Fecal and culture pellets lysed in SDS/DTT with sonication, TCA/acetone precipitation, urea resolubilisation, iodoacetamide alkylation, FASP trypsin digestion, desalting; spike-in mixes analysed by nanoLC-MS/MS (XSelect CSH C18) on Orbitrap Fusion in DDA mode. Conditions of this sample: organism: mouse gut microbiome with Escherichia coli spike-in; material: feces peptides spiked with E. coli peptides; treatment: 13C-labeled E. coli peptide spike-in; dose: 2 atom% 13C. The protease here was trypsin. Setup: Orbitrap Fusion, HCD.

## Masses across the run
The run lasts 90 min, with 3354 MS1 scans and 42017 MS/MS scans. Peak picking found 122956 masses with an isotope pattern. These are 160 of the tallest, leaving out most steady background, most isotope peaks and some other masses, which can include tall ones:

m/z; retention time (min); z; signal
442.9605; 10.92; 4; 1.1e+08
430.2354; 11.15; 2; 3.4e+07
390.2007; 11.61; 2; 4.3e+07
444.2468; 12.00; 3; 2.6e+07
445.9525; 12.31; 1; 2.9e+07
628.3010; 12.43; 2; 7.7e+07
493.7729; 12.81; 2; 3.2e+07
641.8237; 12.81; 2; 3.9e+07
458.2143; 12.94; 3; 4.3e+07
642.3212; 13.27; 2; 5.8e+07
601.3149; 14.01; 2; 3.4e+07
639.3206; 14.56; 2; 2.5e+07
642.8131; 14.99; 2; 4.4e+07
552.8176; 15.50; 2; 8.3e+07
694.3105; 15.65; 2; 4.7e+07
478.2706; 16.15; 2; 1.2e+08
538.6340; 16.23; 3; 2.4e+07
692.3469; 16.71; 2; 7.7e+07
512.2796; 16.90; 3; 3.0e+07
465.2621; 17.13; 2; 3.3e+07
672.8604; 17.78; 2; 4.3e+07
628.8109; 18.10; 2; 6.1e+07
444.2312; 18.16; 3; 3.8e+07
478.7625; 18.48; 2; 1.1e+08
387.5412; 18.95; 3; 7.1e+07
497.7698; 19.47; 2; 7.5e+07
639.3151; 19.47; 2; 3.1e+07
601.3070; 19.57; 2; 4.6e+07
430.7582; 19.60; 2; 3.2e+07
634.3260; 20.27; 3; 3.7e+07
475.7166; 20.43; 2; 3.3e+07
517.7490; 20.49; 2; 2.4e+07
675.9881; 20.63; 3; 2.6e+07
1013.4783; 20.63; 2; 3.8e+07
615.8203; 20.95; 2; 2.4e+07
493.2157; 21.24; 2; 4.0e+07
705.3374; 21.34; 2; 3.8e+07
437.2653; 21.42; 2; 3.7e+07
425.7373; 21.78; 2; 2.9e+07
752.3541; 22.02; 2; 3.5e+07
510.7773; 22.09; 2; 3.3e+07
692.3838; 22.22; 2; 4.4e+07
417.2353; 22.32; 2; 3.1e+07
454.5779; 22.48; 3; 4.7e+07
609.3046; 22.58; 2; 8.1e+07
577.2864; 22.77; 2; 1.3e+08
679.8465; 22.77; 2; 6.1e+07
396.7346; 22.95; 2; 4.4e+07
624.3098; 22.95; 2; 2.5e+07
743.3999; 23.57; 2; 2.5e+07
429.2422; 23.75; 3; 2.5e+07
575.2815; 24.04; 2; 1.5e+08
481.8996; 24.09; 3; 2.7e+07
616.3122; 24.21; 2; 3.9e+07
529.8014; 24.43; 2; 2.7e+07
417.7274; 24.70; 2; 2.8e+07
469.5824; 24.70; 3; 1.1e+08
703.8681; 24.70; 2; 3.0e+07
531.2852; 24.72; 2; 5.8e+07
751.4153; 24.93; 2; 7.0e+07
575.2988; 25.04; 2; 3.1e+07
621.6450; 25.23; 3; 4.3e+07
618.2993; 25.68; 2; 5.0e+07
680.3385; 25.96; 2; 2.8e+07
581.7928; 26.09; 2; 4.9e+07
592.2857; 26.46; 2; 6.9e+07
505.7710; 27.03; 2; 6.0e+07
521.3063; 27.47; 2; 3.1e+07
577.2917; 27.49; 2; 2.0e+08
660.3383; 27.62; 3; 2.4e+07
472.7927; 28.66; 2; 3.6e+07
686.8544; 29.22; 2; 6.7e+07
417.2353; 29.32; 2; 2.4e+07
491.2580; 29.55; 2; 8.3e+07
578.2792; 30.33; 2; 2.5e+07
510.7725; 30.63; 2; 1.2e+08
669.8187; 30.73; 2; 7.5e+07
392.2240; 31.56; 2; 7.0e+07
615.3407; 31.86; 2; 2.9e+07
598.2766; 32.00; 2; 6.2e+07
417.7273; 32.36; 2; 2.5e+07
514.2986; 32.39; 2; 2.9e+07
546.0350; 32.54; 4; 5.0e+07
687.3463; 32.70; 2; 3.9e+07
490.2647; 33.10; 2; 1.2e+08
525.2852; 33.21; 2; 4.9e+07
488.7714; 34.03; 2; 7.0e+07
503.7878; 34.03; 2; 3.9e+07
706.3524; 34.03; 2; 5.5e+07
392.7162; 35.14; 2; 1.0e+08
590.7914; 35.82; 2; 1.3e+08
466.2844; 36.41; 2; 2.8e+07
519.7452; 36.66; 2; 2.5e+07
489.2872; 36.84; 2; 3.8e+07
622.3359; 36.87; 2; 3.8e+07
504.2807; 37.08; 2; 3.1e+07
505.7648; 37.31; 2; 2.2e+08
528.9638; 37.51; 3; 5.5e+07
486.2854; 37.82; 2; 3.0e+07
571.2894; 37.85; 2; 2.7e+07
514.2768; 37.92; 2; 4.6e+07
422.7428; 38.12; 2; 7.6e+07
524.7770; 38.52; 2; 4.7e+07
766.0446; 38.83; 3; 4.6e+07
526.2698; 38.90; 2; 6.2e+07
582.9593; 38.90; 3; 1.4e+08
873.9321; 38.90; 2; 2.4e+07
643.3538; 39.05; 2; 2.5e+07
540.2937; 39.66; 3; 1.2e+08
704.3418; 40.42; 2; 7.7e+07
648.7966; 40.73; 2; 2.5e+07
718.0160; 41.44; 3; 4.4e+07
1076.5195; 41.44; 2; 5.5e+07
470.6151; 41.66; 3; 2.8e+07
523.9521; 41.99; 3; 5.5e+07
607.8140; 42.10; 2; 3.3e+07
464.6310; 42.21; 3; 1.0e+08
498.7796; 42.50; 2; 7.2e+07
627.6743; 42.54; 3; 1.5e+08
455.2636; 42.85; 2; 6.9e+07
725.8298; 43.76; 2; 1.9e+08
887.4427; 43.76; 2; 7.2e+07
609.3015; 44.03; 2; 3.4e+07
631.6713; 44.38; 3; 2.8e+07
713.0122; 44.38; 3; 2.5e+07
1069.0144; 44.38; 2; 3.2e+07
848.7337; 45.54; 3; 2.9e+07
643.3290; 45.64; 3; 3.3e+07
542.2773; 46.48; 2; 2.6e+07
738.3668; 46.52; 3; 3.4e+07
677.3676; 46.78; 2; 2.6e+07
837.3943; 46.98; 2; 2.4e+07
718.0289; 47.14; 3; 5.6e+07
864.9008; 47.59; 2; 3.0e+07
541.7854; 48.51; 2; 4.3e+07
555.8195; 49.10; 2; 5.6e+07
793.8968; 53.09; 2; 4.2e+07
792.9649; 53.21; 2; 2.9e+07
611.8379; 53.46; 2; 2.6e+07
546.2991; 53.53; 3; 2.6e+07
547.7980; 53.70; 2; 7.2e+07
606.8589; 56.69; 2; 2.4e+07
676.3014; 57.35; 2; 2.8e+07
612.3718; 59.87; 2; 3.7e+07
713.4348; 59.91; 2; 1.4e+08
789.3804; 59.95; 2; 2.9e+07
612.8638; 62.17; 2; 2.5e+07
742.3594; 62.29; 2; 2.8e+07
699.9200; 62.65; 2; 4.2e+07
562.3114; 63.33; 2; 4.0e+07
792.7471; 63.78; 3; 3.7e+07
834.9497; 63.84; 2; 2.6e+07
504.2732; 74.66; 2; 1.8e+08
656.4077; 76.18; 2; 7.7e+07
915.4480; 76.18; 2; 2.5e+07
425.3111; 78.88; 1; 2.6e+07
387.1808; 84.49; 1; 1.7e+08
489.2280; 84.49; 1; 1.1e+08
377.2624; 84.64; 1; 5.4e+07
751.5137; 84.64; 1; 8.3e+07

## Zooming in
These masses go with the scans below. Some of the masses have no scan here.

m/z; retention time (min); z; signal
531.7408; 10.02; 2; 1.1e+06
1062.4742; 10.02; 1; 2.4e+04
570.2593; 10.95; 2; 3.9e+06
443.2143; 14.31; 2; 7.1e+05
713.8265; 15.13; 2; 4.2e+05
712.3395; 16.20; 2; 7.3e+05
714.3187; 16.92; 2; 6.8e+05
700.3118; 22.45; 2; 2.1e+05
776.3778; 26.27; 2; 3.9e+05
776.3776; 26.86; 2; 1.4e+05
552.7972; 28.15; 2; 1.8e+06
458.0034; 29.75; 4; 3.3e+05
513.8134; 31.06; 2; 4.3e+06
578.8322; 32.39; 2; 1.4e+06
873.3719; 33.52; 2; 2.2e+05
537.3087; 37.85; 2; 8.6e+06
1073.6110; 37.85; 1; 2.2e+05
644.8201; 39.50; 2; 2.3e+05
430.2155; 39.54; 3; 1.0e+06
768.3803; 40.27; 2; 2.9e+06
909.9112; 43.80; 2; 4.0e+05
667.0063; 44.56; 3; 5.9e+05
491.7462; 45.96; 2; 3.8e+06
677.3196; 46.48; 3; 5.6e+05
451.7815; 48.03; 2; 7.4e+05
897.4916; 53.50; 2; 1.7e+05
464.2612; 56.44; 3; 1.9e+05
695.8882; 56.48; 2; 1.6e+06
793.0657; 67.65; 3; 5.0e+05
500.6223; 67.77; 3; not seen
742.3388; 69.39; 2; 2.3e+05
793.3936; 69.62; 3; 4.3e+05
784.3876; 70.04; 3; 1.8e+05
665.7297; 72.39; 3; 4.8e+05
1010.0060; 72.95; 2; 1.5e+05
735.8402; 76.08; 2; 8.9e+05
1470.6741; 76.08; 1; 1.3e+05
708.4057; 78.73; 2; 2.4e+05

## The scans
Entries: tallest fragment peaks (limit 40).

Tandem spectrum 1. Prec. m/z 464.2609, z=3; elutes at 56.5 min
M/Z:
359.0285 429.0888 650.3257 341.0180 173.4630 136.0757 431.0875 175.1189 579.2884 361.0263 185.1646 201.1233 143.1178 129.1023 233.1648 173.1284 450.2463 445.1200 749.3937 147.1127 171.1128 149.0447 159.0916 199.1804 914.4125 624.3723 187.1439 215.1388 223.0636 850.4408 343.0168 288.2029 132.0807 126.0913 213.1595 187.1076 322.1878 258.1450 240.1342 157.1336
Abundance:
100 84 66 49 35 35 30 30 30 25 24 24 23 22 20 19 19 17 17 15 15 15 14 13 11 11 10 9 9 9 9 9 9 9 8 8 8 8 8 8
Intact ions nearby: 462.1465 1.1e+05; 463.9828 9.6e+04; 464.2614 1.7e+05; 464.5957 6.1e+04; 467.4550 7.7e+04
Explained peaks: [(175.1189, "y1+"), (322.1878, "y2+"), (450.2463, "y3+"), (579.2884, "y4+"), (650.3257, "y5+"), (749.3937, "y6+"), (850.4408, "y7+"), (171.1128, "b2+"), (624.3723, "b7-H2O+"), (143.1178, "a2+"), (240.1342, "int LSG-H2O"), (258.1450, "int LSG")]
Candidates, best first:
1. VALSGLTVAEQFR (very likely, 95%)

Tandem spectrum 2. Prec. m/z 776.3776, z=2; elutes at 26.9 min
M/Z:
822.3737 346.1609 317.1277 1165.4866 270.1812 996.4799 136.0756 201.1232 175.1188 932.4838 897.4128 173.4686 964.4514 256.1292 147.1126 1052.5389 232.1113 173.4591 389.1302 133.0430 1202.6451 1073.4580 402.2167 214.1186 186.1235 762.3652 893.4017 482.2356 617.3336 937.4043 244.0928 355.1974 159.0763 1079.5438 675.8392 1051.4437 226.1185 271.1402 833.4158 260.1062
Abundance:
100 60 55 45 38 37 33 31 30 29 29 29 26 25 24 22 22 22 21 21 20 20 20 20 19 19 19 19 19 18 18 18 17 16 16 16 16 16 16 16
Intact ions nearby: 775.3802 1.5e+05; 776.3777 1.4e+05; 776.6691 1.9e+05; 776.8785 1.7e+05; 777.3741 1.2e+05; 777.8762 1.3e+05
Explained peaks: [(175.1188, "y1+"), (897.4128, "y7+"), (996.4799, "y8+"), (675.8392, "y12++"), (833.4158, "y7-CH4SO+"), (932.4838, "y8-CH4SO+"), (271.1402, "a3+"), (136.0756, "imm(Y)")]
Candidates, best first:
1. NSPGTVVTDM(+15.99)PVYR (very likely, 90%)

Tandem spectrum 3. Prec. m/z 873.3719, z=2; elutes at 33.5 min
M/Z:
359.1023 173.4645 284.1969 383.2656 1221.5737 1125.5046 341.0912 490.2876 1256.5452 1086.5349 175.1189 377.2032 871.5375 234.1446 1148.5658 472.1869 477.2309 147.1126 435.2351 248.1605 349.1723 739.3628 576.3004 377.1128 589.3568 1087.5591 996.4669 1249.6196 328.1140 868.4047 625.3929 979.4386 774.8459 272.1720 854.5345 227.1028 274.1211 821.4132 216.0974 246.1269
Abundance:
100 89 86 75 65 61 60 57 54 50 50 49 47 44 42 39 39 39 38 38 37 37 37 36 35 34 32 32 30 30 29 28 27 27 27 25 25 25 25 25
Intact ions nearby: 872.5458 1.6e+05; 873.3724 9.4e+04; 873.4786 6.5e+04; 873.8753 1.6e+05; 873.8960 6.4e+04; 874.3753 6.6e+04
Explained peaks: [(147.1126, "y1+"), (234.1446, "y2+"), (349.1723, "y3+"), (477.2309, "y4+"), (576.3004, "y5+"), (739.3628, "y6+"), (868.4047, "y7+"), (996.4669, "y8+"), (1125.5046, "y9+"), (1256.5452, "y10+"), (377.1128, "b3+"), (979.4386, "y8-NH3+"), (359.1023, "b3-H2O+"), (472.1869, "b4-H2O+")]
Candidates, best first:
1. ESC(+57.02)LMEQEYVQDSK (near certain, 99%)

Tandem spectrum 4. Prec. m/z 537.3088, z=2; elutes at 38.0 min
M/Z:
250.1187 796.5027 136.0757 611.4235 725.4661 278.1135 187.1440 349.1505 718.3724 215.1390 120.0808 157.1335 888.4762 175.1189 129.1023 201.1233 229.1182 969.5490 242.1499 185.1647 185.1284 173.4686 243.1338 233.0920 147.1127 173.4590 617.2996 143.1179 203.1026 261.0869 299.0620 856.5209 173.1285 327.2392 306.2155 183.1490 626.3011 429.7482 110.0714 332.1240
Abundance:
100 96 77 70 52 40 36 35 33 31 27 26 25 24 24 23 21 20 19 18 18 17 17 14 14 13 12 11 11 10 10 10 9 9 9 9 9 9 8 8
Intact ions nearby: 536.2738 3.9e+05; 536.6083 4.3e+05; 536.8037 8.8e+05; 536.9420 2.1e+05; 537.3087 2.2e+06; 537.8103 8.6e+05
Explained peaks: [(175.1189, "y1+"), (611.4235, "y5+"), (306.2155, "y5++"), (725.4661, "y6+"), (796.5027, "y7+"), (278.1135, "b2+"), (349.1505, "b3+"), (261.0869, "b2-NH3+"), (332.1240, "b3-NH3+"), (250.1187, "a2+"), (136.0757, "imm(Y)")]
Candidates, best first:
1. NYANPILLR (near certain, 99%)

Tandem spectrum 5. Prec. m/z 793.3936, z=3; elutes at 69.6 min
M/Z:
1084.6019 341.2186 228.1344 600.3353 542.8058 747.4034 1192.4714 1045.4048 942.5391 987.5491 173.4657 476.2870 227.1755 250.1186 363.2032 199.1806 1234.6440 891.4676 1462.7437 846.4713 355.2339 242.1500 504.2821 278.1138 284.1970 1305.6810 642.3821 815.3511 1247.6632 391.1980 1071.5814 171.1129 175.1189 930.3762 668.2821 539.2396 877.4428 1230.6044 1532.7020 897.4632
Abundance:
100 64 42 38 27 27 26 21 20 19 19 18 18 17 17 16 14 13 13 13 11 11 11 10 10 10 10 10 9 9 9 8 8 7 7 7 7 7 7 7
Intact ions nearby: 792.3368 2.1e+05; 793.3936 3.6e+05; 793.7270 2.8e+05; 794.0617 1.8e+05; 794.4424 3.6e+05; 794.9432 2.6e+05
Explained peaks: [(600.3353, "y6+"), (747.4034, "y7+"), (846.4713, "y8+"), (228.1344, "b2+"), (341.2186, "b3+"), (1532.7020, "b14+"), (242.1500, "int GAI"), (284.1970, "int LIG")]
Candidates, best first:
1. INLIGEHTDYN(+0.98)GGFVFPGAIDK (toss-up, 55%)

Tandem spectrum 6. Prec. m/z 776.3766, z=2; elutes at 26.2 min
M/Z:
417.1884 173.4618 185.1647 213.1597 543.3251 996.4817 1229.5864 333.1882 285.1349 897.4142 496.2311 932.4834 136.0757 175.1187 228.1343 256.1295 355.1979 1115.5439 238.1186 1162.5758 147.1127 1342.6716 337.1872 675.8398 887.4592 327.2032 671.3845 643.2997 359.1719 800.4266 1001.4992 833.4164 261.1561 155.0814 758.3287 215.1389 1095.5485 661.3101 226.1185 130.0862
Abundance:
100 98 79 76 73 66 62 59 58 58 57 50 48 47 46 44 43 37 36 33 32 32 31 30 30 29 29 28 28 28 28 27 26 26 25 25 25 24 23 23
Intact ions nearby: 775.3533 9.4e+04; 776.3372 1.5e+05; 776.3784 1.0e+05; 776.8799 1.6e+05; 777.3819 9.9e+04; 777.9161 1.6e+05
The same precursor as scan 2. Shared peaks include scan 2's y1+, y7+, y8+ and y12++.
Explained peaks: [(175.1187, "y1+"), (897.4142, "y7+"), (996.4817, "y8+"), (1095.5485, "y9+"), (675.8398, "y12++"), (833.4164, "y7-CH4SO+"), (932.4834, "y8-CH4SO+"), (136.0757, "imm(Y)")]
Candidates, best first:
1. NSPGTVVTDM(+15.99)PVYR (very likely, 90%)

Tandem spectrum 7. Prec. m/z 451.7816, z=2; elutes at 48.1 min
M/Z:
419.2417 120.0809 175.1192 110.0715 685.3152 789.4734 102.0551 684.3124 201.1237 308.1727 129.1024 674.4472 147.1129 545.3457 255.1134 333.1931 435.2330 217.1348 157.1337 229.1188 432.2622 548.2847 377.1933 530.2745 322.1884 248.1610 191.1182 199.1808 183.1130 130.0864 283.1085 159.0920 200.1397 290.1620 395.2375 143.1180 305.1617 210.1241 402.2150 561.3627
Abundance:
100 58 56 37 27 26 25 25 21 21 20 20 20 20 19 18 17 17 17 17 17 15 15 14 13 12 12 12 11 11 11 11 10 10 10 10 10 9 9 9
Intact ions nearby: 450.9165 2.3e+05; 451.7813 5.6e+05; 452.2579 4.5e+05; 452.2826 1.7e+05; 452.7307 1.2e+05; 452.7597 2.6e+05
Explained peaks: [(147.1129, "y1+"), (248.1610, "y2+"), (561.3627, "y5+"), (674.4472, "y6+"), (789.4734, "y7+"), (395.2375, "y7++"), (229.1188, "b2+"), (129.1024, "y1-H2O+"), (130.0864, "y1-NH3+"), (201.1237, "a2+")]
Candidates, best first:
1. IDLSLITK (near certain, 99%)

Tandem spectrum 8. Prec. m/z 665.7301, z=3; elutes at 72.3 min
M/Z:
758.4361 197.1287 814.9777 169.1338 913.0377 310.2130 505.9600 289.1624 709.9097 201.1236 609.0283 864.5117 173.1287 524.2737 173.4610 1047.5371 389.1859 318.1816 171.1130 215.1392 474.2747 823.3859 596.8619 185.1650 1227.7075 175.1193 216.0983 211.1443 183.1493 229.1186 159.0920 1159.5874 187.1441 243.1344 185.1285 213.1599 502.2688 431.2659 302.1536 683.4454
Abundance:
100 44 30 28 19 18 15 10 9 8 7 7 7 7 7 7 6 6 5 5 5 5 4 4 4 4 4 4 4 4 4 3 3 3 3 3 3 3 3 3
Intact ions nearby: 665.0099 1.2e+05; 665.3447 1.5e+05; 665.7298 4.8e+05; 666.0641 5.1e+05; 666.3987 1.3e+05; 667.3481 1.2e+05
Explained peaks: [(175.1193, "y1+"), (289.1624, "y3+"), (596.8619, "y11++"), (709.9097, "y13++"), (758.4361, "y14++"), (814.9777, "y15++"), (864.5117, "y16++"), (913.0377, "y17++"), (609.0283, "y17+++"), (171.1130, "b2+"), (169.1338, "int VP-CO"), (183.1493, "int IP-CO"), (185.1650, "int VI-CO"), (197.1287, "int VP"), (201.1236, "int LD-CO"), (211.1443, "int IP"), (213.1599, "int VI"), (215.1392, "int EL-CO"), (229.1186, "int LD"), (243.1344, "int EL"), (310.2130, "int PVI")]
Candidates, best first:
1. AVPVIPPELRPLVPLDGGR (very likely, 90%)

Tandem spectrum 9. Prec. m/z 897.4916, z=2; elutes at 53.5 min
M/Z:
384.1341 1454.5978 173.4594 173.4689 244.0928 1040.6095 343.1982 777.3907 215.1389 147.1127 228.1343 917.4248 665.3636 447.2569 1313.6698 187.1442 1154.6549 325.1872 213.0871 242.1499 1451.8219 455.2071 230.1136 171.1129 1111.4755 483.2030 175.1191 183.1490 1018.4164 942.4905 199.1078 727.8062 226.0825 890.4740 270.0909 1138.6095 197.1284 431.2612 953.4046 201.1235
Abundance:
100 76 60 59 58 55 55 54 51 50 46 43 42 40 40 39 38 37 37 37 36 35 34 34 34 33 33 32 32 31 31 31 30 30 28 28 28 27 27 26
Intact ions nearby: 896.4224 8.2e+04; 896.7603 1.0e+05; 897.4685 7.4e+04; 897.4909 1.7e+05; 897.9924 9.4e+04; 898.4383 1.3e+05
Explained peaks: [(147.1127, "y1+"), (447.2569, "y4+"), (1040.6095, "y11+"), (1154.6549, "y12+"), (1451.8219, "y15+"), (244.0928, "b2+"), (343.1982, "y3-NH3+"), (226.0825, "b2-H2O+"), (242.1499, "int ALG")]
Candidates, best first:
1. ENVPTVNPALGAAISNVK (very likely, 90%)

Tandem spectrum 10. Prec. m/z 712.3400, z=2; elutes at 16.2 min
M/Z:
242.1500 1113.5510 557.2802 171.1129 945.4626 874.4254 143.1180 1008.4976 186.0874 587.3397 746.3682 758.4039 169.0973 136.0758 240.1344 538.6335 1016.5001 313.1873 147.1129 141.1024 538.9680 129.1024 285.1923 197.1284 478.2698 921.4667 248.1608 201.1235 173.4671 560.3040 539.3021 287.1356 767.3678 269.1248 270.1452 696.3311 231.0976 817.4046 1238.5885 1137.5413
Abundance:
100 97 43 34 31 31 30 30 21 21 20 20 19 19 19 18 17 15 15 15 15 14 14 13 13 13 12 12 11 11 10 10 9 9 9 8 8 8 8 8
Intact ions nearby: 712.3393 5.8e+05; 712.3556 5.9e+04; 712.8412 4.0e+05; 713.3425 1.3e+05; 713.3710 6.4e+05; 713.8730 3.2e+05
Explained peaks: [(147.1129, "y1+"), (129.1024, "y1-H2O+"), (201.1235, "a2+")]
Candidates, best first:
1. EVSSNAEMIQTSK (toss-up, 60%)

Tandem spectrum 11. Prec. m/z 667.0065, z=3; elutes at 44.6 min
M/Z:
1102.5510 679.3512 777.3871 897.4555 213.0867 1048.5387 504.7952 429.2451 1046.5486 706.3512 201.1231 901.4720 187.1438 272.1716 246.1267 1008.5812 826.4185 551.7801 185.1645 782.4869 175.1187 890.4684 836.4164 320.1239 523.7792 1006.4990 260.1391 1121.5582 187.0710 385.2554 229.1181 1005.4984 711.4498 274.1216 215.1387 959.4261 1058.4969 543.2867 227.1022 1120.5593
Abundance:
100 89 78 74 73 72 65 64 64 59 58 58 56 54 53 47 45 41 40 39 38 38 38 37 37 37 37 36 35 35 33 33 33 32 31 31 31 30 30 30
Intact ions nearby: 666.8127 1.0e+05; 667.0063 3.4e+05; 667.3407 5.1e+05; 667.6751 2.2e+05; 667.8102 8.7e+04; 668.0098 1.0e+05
Explained peaks: none
Candidates, best first: no confident match

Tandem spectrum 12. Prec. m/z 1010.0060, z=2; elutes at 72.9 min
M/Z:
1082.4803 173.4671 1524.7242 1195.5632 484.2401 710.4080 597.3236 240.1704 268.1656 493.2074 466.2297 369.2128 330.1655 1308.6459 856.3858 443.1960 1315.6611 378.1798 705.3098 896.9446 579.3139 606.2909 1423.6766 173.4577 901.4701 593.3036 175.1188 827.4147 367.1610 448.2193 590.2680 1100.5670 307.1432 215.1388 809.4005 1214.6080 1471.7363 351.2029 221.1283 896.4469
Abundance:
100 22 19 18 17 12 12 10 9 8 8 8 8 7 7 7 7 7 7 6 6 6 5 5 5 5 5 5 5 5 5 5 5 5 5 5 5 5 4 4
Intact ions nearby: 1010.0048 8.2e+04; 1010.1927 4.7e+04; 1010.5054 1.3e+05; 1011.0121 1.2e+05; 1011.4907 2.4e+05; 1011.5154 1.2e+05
Explained peaks: [(1471.7363, "y13+"), (215.1388, "b2+"), (330.1655, "b3+")]
Candidates, best first:
1. ITDAFAQEDANIENLINK (toss-up, 60%)
2. PALSFSSRHRQYWGGGGR (long shot, 10%)
More than one peptide fits the precursor and some of the fragments.

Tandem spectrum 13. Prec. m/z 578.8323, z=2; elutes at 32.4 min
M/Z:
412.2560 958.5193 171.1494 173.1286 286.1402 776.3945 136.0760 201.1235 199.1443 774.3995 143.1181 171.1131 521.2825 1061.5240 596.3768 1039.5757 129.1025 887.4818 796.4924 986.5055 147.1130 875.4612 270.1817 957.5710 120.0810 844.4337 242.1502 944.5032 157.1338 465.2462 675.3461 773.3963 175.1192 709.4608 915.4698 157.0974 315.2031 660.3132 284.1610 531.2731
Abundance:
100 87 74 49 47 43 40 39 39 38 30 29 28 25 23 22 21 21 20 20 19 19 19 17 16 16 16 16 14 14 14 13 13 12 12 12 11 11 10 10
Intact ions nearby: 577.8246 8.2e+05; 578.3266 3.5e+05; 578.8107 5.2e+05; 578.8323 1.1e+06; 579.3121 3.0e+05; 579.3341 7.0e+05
Explained peaks: [(147.1130, "y1+"), (774.3995, "y7+"), (887.4818, "y8+"), (958.5193, "y9+"), (199.1443, "b2+"), (270.1817, "b3+"), (129.1025, "y1-H2O+"), (1039.5757, "y10-H2O+"), (171.1494, "a2+"), (286.1402, "int TSP")]
Candidates, best first:
1. VVAINDLTSPK (likely, 80%)

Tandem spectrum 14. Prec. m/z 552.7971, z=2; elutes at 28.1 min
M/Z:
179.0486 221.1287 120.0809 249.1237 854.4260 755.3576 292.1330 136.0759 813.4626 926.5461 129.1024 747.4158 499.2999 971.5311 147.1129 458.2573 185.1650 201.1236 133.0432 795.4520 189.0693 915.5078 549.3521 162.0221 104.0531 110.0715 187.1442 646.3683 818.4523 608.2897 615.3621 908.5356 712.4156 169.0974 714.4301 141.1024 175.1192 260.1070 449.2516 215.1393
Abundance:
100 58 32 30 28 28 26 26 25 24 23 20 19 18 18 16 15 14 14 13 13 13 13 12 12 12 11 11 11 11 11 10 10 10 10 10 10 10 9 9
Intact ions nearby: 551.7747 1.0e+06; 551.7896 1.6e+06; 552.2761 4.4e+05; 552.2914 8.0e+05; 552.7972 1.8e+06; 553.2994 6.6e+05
Explained peaks: [(179.0486, "y1+"), (292.1330, "y2+"), (549.3521, "b5+"), (712.4156, "b6+"), (813.4626, "b7+"), (926.5461, "b8+"), (169.0974, "b2-NH3+"), (795.4520, "b7-H2O+"), (908.5356, "b8-H2O+"), (110.0715, "imm(H)"), (133.0432, "imm(C(cam))"), (136.0759, "imm(Y)")]
Candidates, best first:
1. KGHLLYTLC(+57.02) (toss-up, 50%)
2. KGHLIYTLC(+57.02) (toss-up, 50%)
Leucine and isoleucine cannot be told apart here.

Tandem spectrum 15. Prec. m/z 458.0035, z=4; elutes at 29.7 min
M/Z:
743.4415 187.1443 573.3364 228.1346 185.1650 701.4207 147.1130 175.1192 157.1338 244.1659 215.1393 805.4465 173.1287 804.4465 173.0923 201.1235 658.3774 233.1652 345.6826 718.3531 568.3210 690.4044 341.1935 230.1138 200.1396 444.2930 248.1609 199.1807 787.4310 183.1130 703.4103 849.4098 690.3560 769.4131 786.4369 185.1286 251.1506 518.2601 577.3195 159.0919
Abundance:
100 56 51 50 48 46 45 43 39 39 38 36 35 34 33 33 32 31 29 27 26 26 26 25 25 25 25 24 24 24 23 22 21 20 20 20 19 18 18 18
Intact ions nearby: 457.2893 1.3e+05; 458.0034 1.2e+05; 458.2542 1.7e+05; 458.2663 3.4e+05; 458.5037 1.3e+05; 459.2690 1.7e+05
Explained peaks: [(147.1130, "y1+"), (341.1935, "y3+"), (568.3210, "y5+"), (251.1506, "b2+"), (518.2601, "b9++")]
Candidates, best first:
1. HLKDDPSIEIINIHGK (very likely, 90%)

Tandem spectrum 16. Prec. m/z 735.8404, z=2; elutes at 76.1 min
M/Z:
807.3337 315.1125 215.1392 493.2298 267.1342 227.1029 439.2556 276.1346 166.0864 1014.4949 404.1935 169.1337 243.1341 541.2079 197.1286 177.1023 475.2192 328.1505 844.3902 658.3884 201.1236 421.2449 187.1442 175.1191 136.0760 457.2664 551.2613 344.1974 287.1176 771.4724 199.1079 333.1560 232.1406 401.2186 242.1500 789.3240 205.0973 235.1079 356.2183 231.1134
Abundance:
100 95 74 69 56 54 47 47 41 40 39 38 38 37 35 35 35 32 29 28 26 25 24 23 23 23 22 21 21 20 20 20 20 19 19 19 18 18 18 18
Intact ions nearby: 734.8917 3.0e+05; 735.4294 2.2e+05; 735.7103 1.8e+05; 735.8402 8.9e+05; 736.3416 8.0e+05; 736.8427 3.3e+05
Explained peaks: [(166.0864, "y1+"), (267.1342, "y2+"), (493.2298, "y4+"), (807.3337, "y7+"), (242.1500, "b3+"), (475.2192, "y4-H2O+"), (789.3240, "y7-H2O+"), (276.1346, "int GFA"), (315.1125, "int PGC(+57.02)"), (328.1505, "int PET"), (541.2079, "int PGC(+57.02)PE")]
Candidates, best first:
1. GAIGFAFPGC(+57.02)PETF (very likely, 90%)

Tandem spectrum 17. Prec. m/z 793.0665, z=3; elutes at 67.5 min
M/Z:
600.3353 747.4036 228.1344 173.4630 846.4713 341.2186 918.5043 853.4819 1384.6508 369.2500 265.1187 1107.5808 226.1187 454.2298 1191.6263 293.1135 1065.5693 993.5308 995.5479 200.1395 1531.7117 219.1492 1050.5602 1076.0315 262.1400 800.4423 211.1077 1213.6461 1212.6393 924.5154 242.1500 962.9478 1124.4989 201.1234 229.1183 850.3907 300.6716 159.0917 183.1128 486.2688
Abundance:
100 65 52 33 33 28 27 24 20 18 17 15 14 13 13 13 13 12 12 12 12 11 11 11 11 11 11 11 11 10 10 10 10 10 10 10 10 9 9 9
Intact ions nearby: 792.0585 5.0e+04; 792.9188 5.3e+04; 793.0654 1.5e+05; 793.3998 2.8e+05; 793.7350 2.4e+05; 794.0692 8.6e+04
Explained peaks: [(262.1400, "y2+"), (600.3353, "y6+"), (300.6716, "y6++"), (747.4036, "y7+"), (846.4713, "y8+"), (1050.5602, "y10+"), (1107.5808, "y11+"), (228.1344, "b2+"), (341.2186, "b3+"), (1384.6508, "b13+"), (1531.7117, "b14+"), (211.1077, "b2-NH3+"), (200.1395, "a2+"), (201.1234, "int ID-CO"), (226.1187, "int PGA"), (229.1183, "int ID"), (242.1500, "int GAI"), (454.2298, "int PGAID")]
Candidates, best first:
1. INLIGEHTDYNGGFVFPGAIDK (very likely, 90%)

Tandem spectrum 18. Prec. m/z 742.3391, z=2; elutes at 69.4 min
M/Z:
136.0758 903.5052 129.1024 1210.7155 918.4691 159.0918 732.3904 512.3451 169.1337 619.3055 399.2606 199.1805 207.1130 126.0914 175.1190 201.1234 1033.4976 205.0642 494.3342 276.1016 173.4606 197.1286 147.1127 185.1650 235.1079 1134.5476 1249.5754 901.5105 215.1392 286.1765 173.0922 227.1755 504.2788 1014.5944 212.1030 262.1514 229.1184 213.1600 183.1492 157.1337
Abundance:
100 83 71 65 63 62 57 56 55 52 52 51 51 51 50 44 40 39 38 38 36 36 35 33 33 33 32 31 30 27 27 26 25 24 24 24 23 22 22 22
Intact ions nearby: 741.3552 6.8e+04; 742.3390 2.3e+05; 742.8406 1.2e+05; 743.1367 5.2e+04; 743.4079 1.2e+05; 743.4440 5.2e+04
Explained peaks: [(175.1190, "y1+"), (262.1514, "y2+"), (504.2788, "y4+"), (619.3055, "y5+"), (732.3904, "y6+"), (918.4691, "y7+"), (1033.4976, "y8+"), (1134.5476, "y9+"), (1249.5754, "y10+"), (235.1079, "b2+"), (207.1130, "a2+"), (159.0918, "imm(W)")]
Candidates, best first:
1. FSDTDWLDEISR (near certain, 99%)

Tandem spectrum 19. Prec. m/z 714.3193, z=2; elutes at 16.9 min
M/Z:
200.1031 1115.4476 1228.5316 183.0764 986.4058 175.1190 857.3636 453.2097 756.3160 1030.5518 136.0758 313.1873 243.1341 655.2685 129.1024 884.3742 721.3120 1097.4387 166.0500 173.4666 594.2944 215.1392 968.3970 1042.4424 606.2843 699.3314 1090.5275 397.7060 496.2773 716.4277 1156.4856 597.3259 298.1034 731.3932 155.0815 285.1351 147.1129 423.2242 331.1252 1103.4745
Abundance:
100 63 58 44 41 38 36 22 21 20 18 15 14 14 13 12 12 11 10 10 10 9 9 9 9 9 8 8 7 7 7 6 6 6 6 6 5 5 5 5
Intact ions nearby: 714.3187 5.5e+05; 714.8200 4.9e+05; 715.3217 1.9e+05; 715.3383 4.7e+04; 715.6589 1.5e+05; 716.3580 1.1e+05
Explained peaks: [(175.1190, "y1+"), (453.2097, "y3+"), (655.2685, "y5+"), (756.3160, "y6+"), (857.3636, "y7+"), (986.4058, "y8+"), (1115.4476, "y9+"), (1228.5316, "y10+"), (200.1031, "b2+"), (313.1873, "b3+"), (968.3970, "y8-H2O+"), (1097.4387, "y9-H2O+"), (183.0764, "b2-NH3+"), (215.1392, "int IE-CO"), (243.1341, "int IE"), (136.0758, "imm(Y)")]
Candidates, best first:
1. AQIEQ(+0.98)TTSDYDR (near certain, 99%)

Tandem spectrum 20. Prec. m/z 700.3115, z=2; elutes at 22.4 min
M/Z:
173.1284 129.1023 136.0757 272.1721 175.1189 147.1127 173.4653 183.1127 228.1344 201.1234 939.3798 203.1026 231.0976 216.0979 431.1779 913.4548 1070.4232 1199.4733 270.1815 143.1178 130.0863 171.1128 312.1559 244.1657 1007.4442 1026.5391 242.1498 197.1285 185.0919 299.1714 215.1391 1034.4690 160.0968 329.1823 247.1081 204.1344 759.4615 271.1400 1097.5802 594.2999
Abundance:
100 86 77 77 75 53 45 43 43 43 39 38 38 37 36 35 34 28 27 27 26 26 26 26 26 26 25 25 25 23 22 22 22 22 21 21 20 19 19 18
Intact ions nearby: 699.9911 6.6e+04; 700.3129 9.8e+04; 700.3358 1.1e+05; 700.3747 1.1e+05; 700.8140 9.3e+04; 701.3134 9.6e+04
Explained peaks: none
Candidates, best first: no confident match

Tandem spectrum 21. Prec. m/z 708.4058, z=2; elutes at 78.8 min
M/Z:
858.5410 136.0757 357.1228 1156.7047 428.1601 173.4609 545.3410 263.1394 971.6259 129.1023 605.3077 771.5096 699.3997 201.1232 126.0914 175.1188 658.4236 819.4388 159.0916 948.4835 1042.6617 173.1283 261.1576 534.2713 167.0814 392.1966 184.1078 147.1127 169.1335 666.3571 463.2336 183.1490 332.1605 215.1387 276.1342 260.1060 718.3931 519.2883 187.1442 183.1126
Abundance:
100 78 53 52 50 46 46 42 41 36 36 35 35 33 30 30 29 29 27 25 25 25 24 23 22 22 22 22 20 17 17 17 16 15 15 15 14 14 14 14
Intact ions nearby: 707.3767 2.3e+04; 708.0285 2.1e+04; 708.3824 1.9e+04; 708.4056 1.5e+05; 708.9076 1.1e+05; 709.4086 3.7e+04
Explained peaks: [(175.1188, "y1+"), (545.3410, "y5+"), (658.4236, "y6+"), (771.5096, "y7+"), (858.5410, "y8+"), (971.6259, "y9+"), (1042.6617, "y10+"), (1156.7047, "y11+"), (260.1060, "b2+"), (357.1228, "b3-NH3+"), (428.1601, "b4-NH3+"), (699.3997, "p-H2O++"), (173.1283, "int LS-CO"), (183.1126, "int LS-H2O"), (201.1232, "int LS")]
Candidates, best first:
1. QMNALSLLGLLSR (near certain, 99%)

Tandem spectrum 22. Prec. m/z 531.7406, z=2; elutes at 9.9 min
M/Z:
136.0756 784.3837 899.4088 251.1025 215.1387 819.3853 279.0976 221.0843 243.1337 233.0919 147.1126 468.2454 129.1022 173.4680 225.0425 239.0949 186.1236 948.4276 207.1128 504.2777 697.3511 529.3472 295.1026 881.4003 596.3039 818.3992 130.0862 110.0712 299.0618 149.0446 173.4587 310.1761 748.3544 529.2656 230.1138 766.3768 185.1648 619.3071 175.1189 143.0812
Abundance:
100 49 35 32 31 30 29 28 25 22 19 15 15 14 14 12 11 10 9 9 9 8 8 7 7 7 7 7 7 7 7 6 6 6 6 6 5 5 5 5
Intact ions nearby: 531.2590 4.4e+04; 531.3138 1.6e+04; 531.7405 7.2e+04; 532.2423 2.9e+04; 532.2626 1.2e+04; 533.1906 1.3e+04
Explained peaks: [(147.1126, "y1+"), (310.1761, "y2+"), (468.2454, "y4+"), (596.3039, "y5+"), (697.3511, "y6+"), (784.3837, "y7+"), (899.4088, "y8+"), (279.0976, "b2+"), (129.1022, "y1-H2O+"), (130.0862, "y1-NH3+"), (766.3768, "y7-H2O+"), (881.4003, "y8-H2O+"), (251.1025, "a2+"), (230.1138, "int TQ"), (136.0756, "imm(Y)")]
Candidates, best first:
1. YDSTQGTYK (near certain, 99%)

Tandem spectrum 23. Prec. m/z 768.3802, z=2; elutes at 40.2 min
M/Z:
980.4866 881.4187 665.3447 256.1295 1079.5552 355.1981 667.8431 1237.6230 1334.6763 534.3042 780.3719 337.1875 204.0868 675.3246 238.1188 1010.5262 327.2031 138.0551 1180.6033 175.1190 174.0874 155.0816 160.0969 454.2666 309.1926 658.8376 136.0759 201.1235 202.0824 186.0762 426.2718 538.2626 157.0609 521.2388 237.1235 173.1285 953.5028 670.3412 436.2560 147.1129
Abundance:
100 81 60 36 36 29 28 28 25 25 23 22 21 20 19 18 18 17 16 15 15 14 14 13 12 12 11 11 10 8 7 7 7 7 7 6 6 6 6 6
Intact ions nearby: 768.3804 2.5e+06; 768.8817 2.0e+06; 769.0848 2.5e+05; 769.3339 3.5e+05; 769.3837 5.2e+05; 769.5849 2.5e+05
Against scan 6, the neutral mass is about 15.99 Da lighter. Shared peaks include that scan's y1+. Shifted by that mass, divided by the ion's charge: scan 6's y7+ to 881.4187, y8+ to 980.4866, y9+ to 1079.5552, y12++ to 667.8431.
Explained peaks: [(175.1190, "y1+"), (534.3042, "y4+"), (665.3447, "y5+"), (780.3719, "y6+"), (881.4187, "y7+"), (980.4866, "y8+"), (1079.5552, "y9+"), (1180.6033, "y10+"), (1237.6230, "y11+"), (1334.6763, "y12+"), (667.8431, "y12++"), (202.0824, "b2+"), (658.8376, "y12-H2O++"), (538.2626, "b6-H2O+"), (174.0874, "a2+"), (155.0816, "int PG"), (173.1285, "int TV-CO"), (201.1235, "int TV"), (238.1188, "int PGT-H2O"), (256.1295, "int PGT"), (355.1981, "int PGTV"), (454.2666, "int PGTVV"), (136.0759, "imm(Y)")]
Candidates, best first:
1. NSPGTVVTDMPVYR (near certain, 99%)

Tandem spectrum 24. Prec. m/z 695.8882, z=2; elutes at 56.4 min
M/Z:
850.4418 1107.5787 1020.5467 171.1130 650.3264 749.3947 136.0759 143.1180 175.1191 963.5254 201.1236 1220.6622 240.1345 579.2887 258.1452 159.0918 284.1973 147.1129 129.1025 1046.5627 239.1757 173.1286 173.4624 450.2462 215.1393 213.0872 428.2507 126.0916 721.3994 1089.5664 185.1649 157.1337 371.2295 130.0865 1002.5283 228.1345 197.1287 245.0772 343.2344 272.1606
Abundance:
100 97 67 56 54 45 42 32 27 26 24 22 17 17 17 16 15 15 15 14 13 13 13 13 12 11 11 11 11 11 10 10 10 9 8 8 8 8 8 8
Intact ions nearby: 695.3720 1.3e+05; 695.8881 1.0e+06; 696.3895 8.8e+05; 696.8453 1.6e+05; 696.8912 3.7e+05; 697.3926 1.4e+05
The same neutral mass as scan 1, at another charge and at about the same time. Recurring here: scan 1's b2+, y1+, y3+, y4+, y5+, y6+ and y7+.
Explained peaks: [(175.1191, "y1+"), (450.2462, "y3+"), (579.2887, "y4+"), (650.3264, "y5+"), (749.3947, "y6+"), (850.4418, "y7+"), (963.5254, "y8+"), (1020.5467, "y9+"), (1107.5787, "y10+"), (1220.6622, "y11+"), (171.1130, "b2+"), (284.1973, "b3+"), (371.2295, "b4+"), (428.2507, "b5+"), (1002.5283, "y9-H2O+"), (1089.5664, "y10-H2O+"), (143.1180, "a2+"), (343.2344, "a4+"), (173.1286, "int LS-CO"), (197.1287, "int LT-H2O"), (201.1236, "int LS"), (215.1393, "int LT"), (240.1345, "int LSG-H2O"), (258.1452, "int LSG"), (272.1606, "int ALS")]
Candidates, best first:
1. VALSGLTVAEQFR (near certain, 99%)

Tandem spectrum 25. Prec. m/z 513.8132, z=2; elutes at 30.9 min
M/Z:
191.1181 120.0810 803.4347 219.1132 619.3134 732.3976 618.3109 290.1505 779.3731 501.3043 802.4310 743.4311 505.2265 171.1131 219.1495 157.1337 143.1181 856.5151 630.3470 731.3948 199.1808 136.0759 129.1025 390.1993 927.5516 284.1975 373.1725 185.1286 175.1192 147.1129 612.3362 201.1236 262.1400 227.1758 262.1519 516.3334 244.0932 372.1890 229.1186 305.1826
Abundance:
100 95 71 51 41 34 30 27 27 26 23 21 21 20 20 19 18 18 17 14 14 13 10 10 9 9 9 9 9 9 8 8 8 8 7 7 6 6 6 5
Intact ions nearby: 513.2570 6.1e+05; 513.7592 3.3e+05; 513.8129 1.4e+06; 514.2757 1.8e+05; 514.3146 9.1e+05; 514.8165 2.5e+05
Explained peaks: [(147.1129, "y1+"), (305.1826, "y3+"), (501.3043, "y5+"), (630.3470, "y6+"), (743.4311, "y7+"), (856.5151, "y8+"), (927.5516, "y9+"), (171.1131, "b2+"), (284.1975, "b3+"), (129.1025, "y1-H2O+"), (612.3362, "y6-H2O+"), (143.1181, "a2+")]
Candidates, best first:
1. VALLEPVASK (near certain, 99%)

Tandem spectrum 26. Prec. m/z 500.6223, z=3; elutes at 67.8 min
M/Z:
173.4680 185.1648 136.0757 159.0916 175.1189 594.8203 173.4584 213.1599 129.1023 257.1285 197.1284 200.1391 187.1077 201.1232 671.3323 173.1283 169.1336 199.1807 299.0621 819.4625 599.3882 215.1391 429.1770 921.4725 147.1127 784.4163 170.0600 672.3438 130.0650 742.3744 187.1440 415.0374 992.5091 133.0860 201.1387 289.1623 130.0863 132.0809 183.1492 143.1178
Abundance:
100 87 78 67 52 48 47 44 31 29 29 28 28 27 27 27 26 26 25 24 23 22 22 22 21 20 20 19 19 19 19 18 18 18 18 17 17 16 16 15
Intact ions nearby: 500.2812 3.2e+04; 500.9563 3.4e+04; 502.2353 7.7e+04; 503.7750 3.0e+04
Explained peaks: [(175.1189, "y1+"), (671.3323, "y4+"), (784.4163, "y5+"), (921.4725, "y6+"), (992.5091, "y7+"), (594.8203, "y9++"), (213.1599, "b2+"), (185.1648, "a2+"), (136.0757, "imm(Y)"), (159.0916, "imm(W)")]
Candidates, best first:
1. LVVPVAHIWYFR (near certain, 99%)

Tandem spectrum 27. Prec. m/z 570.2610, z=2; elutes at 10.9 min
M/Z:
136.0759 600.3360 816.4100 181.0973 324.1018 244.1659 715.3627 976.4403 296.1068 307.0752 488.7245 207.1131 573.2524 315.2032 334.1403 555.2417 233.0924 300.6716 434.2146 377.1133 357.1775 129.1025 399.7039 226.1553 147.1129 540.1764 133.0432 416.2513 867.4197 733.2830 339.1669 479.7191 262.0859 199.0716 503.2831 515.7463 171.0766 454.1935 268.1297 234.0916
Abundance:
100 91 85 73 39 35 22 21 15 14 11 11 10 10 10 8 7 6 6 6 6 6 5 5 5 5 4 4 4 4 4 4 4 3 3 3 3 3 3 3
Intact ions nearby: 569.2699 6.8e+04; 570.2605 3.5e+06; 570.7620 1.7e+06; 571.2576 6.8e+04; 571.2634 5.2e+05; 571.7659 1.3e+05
Explained peaks: [(147.1129, "y1+"), (244.1659, "y2+"), (315.2032, "y3+"), (416.2513, "y4+"), (503.2831, "y5+"), (600.3360, "y6+"), (300.6716, "y6++"), (715.3627, "y7+"), (816.4100, "y8+"), (976.4403, "y9+"), (488.7245, "y9++"), (324.1018, "b2+"), (540.1764, "b4+"), (129.1025, "y1-H2O+"), (226.1553, "y2-H2O+"), (399.7039, "y8-H2O++"), (479.7191, "y9-H2O++"), (296.1068, "a2+"), (234.0916, "int C(+57.02)T-CO"), (262.0859, "int C(+57.02)T"), (357.1775, "int PSTA"), (377.1133, "int C(+57.02)TD"), (133.0432, "imm(C(cam))"), (136.0759, "imm(Y)")]
Candidates, best first:
1. YC(+57.02)TDPSTAPK (very likely, 90%)

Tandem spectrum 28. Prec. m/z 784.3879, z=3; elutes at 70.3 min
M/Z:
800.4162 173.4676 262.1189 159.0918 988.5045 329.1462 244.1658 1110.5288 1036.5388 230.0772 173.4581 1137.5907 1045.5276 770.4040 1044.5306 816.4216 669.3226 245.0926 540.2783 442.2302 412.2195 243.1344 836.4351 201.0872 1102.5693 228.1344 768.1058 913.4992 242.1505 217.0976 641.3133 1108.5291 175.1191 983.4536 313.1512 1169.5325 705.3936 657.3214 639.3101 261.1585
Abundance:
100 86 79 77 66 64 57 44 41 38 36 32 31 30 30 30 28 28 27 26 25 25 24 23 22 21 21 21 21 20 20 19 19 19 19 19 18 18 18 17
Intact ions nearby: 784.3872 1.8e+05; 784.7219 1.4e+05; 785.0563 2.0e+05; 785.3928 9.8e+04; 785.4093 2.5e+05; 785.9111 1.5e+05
Explained peaks: [(244.1658, "y2+"), (705.3936, "y6+"), (836.4351, "y7+"), (1036.5388, "y9+"), (1137.5907, "y10+"), (988.5045, "y17++"), (1045.5276, "y18++"), (262.1189, "b2+"), (245.0926, "b2-NH3+")]
Candidates, best first:
1. FNNPYVDHQVTSIMLNSFPK (very likely, 90%)

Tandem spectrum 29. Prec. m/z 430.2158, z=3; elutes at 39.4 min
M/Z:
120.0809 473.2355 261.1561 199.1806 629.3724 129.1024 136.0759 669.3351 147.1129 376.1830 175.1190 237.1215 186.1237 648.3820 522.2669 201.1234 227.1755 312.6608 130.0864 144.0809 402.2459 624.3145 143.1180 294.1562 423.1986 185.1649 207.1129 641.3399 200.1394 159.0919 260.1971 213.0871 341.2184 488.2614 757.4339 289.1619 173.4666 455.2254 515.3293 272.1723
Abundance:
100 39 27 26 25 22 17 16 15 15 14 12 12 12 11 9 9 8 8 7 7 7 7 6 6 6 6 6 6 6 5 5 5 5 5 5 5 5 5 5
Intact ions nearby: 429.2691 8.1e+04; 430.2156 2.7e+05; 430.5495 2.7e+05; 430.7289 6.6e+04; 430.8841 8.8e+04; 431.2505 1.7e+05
Explained peaks: [(147.1129, "y1+"), (261.1561, "y3+"), (376.1830, "y4+"), (473.2355, "y5+"), (237.1215, "y5++"), (294.1562, "b3+"), (522.2669, "b5+"), (669.3351, "b6+"), (130.0864, "y1-NH3+"), (186.1237, "y2-H2O+"), (129.1024, "a2+"), (641.3399, "a6+"), (213.0871, "int PN(+0.98)"), (423.1986, "int GHLD"), (120.0809, "imm(F)")]
Candidates, best first:
1. VGHLDFFPN(+0.98)GGK (near certain, 99%)

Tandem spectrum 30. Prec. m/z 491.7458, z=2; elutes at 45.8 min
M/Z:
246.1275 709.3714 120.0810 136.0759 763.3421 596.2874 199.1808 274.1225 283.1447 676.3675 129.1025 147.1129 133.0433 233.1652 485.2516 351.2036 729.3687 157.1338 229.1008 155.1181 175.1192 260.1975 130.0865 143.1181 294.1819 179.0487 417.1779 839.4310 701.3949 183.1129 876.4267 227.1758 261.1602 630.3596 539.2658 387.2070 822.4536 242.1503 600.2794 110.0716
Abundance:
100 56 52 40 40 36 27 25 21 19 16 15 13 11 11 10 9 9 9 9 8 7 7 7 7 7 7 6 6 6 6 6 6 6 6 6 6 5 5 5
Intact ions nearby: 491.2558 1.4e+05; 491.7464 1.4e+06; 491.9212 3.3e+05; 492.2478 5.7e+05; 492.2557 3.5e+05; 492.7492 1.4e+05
Explained peaks: [(147.1129, "y1+"), (294.1819, "y2+"), (351.2036, "y3+"), (539.2658, "y5+"), (596.2874, "y6+"), (709.3714, "y7+"), (822.4536, "y8+"), (274.1225, "b2+"), (387.2070, "b3+"), (129.1025, "y1-H2O+"), (130.0865, "y1-NH3+"), (133.0433, "a1+"), (246.1275, "a2+"), (199.1808, "int LL-CO"), (227.1758, "int LL"), (120.0810, "imm(F)")]
Candidates, best first:
1. C(+57.02)LLGGMGFK (near certain, 99%)

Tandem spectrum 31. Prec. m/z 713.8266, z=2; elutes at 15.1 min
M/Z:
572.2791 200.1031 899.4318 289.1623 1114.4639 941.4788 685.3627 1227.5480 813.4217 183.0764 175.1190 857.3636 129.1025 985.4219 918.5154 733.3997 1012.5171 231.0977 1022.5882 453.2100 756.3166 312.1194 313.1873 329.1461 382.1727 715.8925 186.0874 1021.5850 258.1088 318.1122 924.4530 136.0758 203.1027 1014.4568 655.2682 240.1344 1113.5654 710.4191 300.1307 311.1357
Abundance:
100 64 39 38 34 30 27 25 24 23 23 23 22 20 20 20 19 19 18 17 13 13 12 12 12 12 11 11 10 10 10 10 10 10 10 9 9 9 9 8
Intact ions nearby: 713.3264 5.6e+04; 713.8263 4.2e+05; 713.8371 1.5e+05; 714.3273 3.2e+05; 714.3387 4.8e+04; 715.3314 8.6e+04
Relative to scan 19, the neutral mass is about 0.99 Da lighter. Recurring here: scan 19's b2+, b3+, y1+, y3+, y5+, y6+ and y7+. Shifted by that mass: scan 19's y8+ to 985.4219, y9+ to 1114.4639, y10+ to 1227.5480.
Explained peaks: [(175.1190, "y1+"), (453.2100, "y3+"), (655.2682, "y5+"), (756.3166, "y6+"), (857.3636, "y7+"), (985.4219, "y8+"), (1114.4639, "y9+"), (1227.5480, "y10+"), (200.1031, "b2+"), (313.1873, "b3+"), (183.0764, "b2-NH3+"), (136.0758, "imm(Y)")]
Candidates, best first:
1. AQIEQTTSDYDR (near certain, 99%)

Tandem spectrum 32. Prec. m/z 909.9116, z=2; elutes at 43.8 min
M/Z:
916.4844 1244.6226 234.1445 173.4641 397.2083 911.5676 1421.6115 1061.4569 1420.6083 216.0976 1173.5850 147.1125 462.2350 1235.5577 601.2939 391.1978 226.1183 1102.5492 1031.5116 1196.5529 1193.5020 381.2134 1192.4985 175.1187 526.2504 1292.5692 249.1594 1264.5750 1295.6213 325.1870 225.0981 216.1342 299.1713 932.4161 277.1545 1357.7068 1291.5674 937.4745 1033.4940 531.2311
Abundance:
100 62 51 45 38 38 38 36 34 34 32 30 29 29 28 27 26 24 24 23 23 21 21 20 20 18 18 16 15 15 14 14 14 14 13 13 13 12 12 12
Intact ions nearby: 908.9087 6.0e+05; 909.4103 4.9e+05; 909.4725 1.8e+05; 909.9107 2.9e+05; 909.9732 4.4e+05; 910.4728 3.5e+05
Explained peaks: [(147.1125, "y1+"), (234.1445, "y2+"), (397.2083, "y3+"), (601.2939, "b5+"), (932.4161, "b8+"), (1061.4569, "b9+"), (531.2311, "b9++"), (1421.6115, "b12+"), (216.1342, "y2-H2O+")]
Candidates, best first:
1. IRDTDMAEEM(+15.99)VNYSK isolated at M+1 (likely, 75%)

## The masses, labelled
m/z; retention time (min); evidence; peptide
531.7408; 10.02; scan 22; YDSTQGTYK
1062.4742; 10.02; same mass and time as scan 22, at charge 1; YDSTQGTYK
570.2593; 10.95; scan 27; YC(+57.02)TDPSTAPK
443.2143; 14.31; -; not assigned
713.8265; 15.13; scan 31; AQIEQTTSDYDR
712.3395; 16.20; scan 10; EVSSNAEMIQTSK (uncertain)
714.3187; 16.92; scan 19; AQIEQ(+0.98)TTSDYDR
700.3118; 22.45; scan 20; not assigned
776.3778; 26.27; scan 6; NSPGTVVTDM(+15.99)PVYR
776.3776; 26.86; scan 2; NSPGTVVTDM(+15.99)PVYR
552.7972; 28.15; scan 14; KGHLLYTLC(+57.02) (I or L uncertain)
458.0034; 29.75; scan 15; HLKDDPSIEIINIHGK
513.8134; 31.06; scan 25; VALLEPVASK
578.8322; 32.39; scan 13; VVAINDLTSPK (uncertain)
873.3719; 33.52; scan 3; ESC(+57.02)LMEQEYVQDSK
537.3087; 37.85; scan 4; NYANPILLR
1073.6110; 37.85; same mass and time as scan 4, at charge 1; NYANPILLR
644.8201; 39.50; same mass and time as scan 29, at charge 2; VGHLDFFPN(+0.98)GGK
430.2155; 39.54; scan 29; VGHLDFFPN(+0.98)GGK
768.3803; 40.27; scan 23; NSPGTVVTDMPVYR
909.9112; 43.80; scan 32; IRDTDMAEEM(+15.99)VNYSK isolated at M+1 (uncertain)
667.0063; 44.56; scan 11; not assigned
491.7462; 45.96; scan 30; C(+57.02)LLGGMGFK
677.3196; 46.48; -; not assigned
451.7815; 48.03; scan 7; IDLSLITK
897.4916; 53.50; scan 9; ENVPTVNPALGAAISNVK
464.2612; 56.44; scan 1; VALSGLTVAEQFR
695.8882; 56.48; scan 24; VALSGLTVAEQFR
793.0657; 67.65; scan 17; INLIGEHTDYNGGFVFPGAIDK
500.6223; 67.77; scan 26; LVVPVAHIWYFR
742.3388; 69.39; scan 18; FSDTDWLDEISR
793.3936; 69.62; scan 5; INLIGEHTDYN(+0.98)GGFVFPGAIDK (uncertain)
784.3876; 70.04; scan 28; FNNPYVDHQVTSIMLNSFPK
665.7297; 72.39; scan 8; AVPVIPPELRPLVPLDGGR
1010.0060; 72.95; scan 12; ITDAFAQEDANIENLINK (uncertain)
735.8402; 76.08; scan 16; GAIGFAFPGC(+57.02)PETF
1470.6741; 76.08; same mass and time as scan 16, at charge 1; GAIGFAFPGC(+57.02)PETF
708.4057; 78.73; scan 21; QMNALSLLGLLSR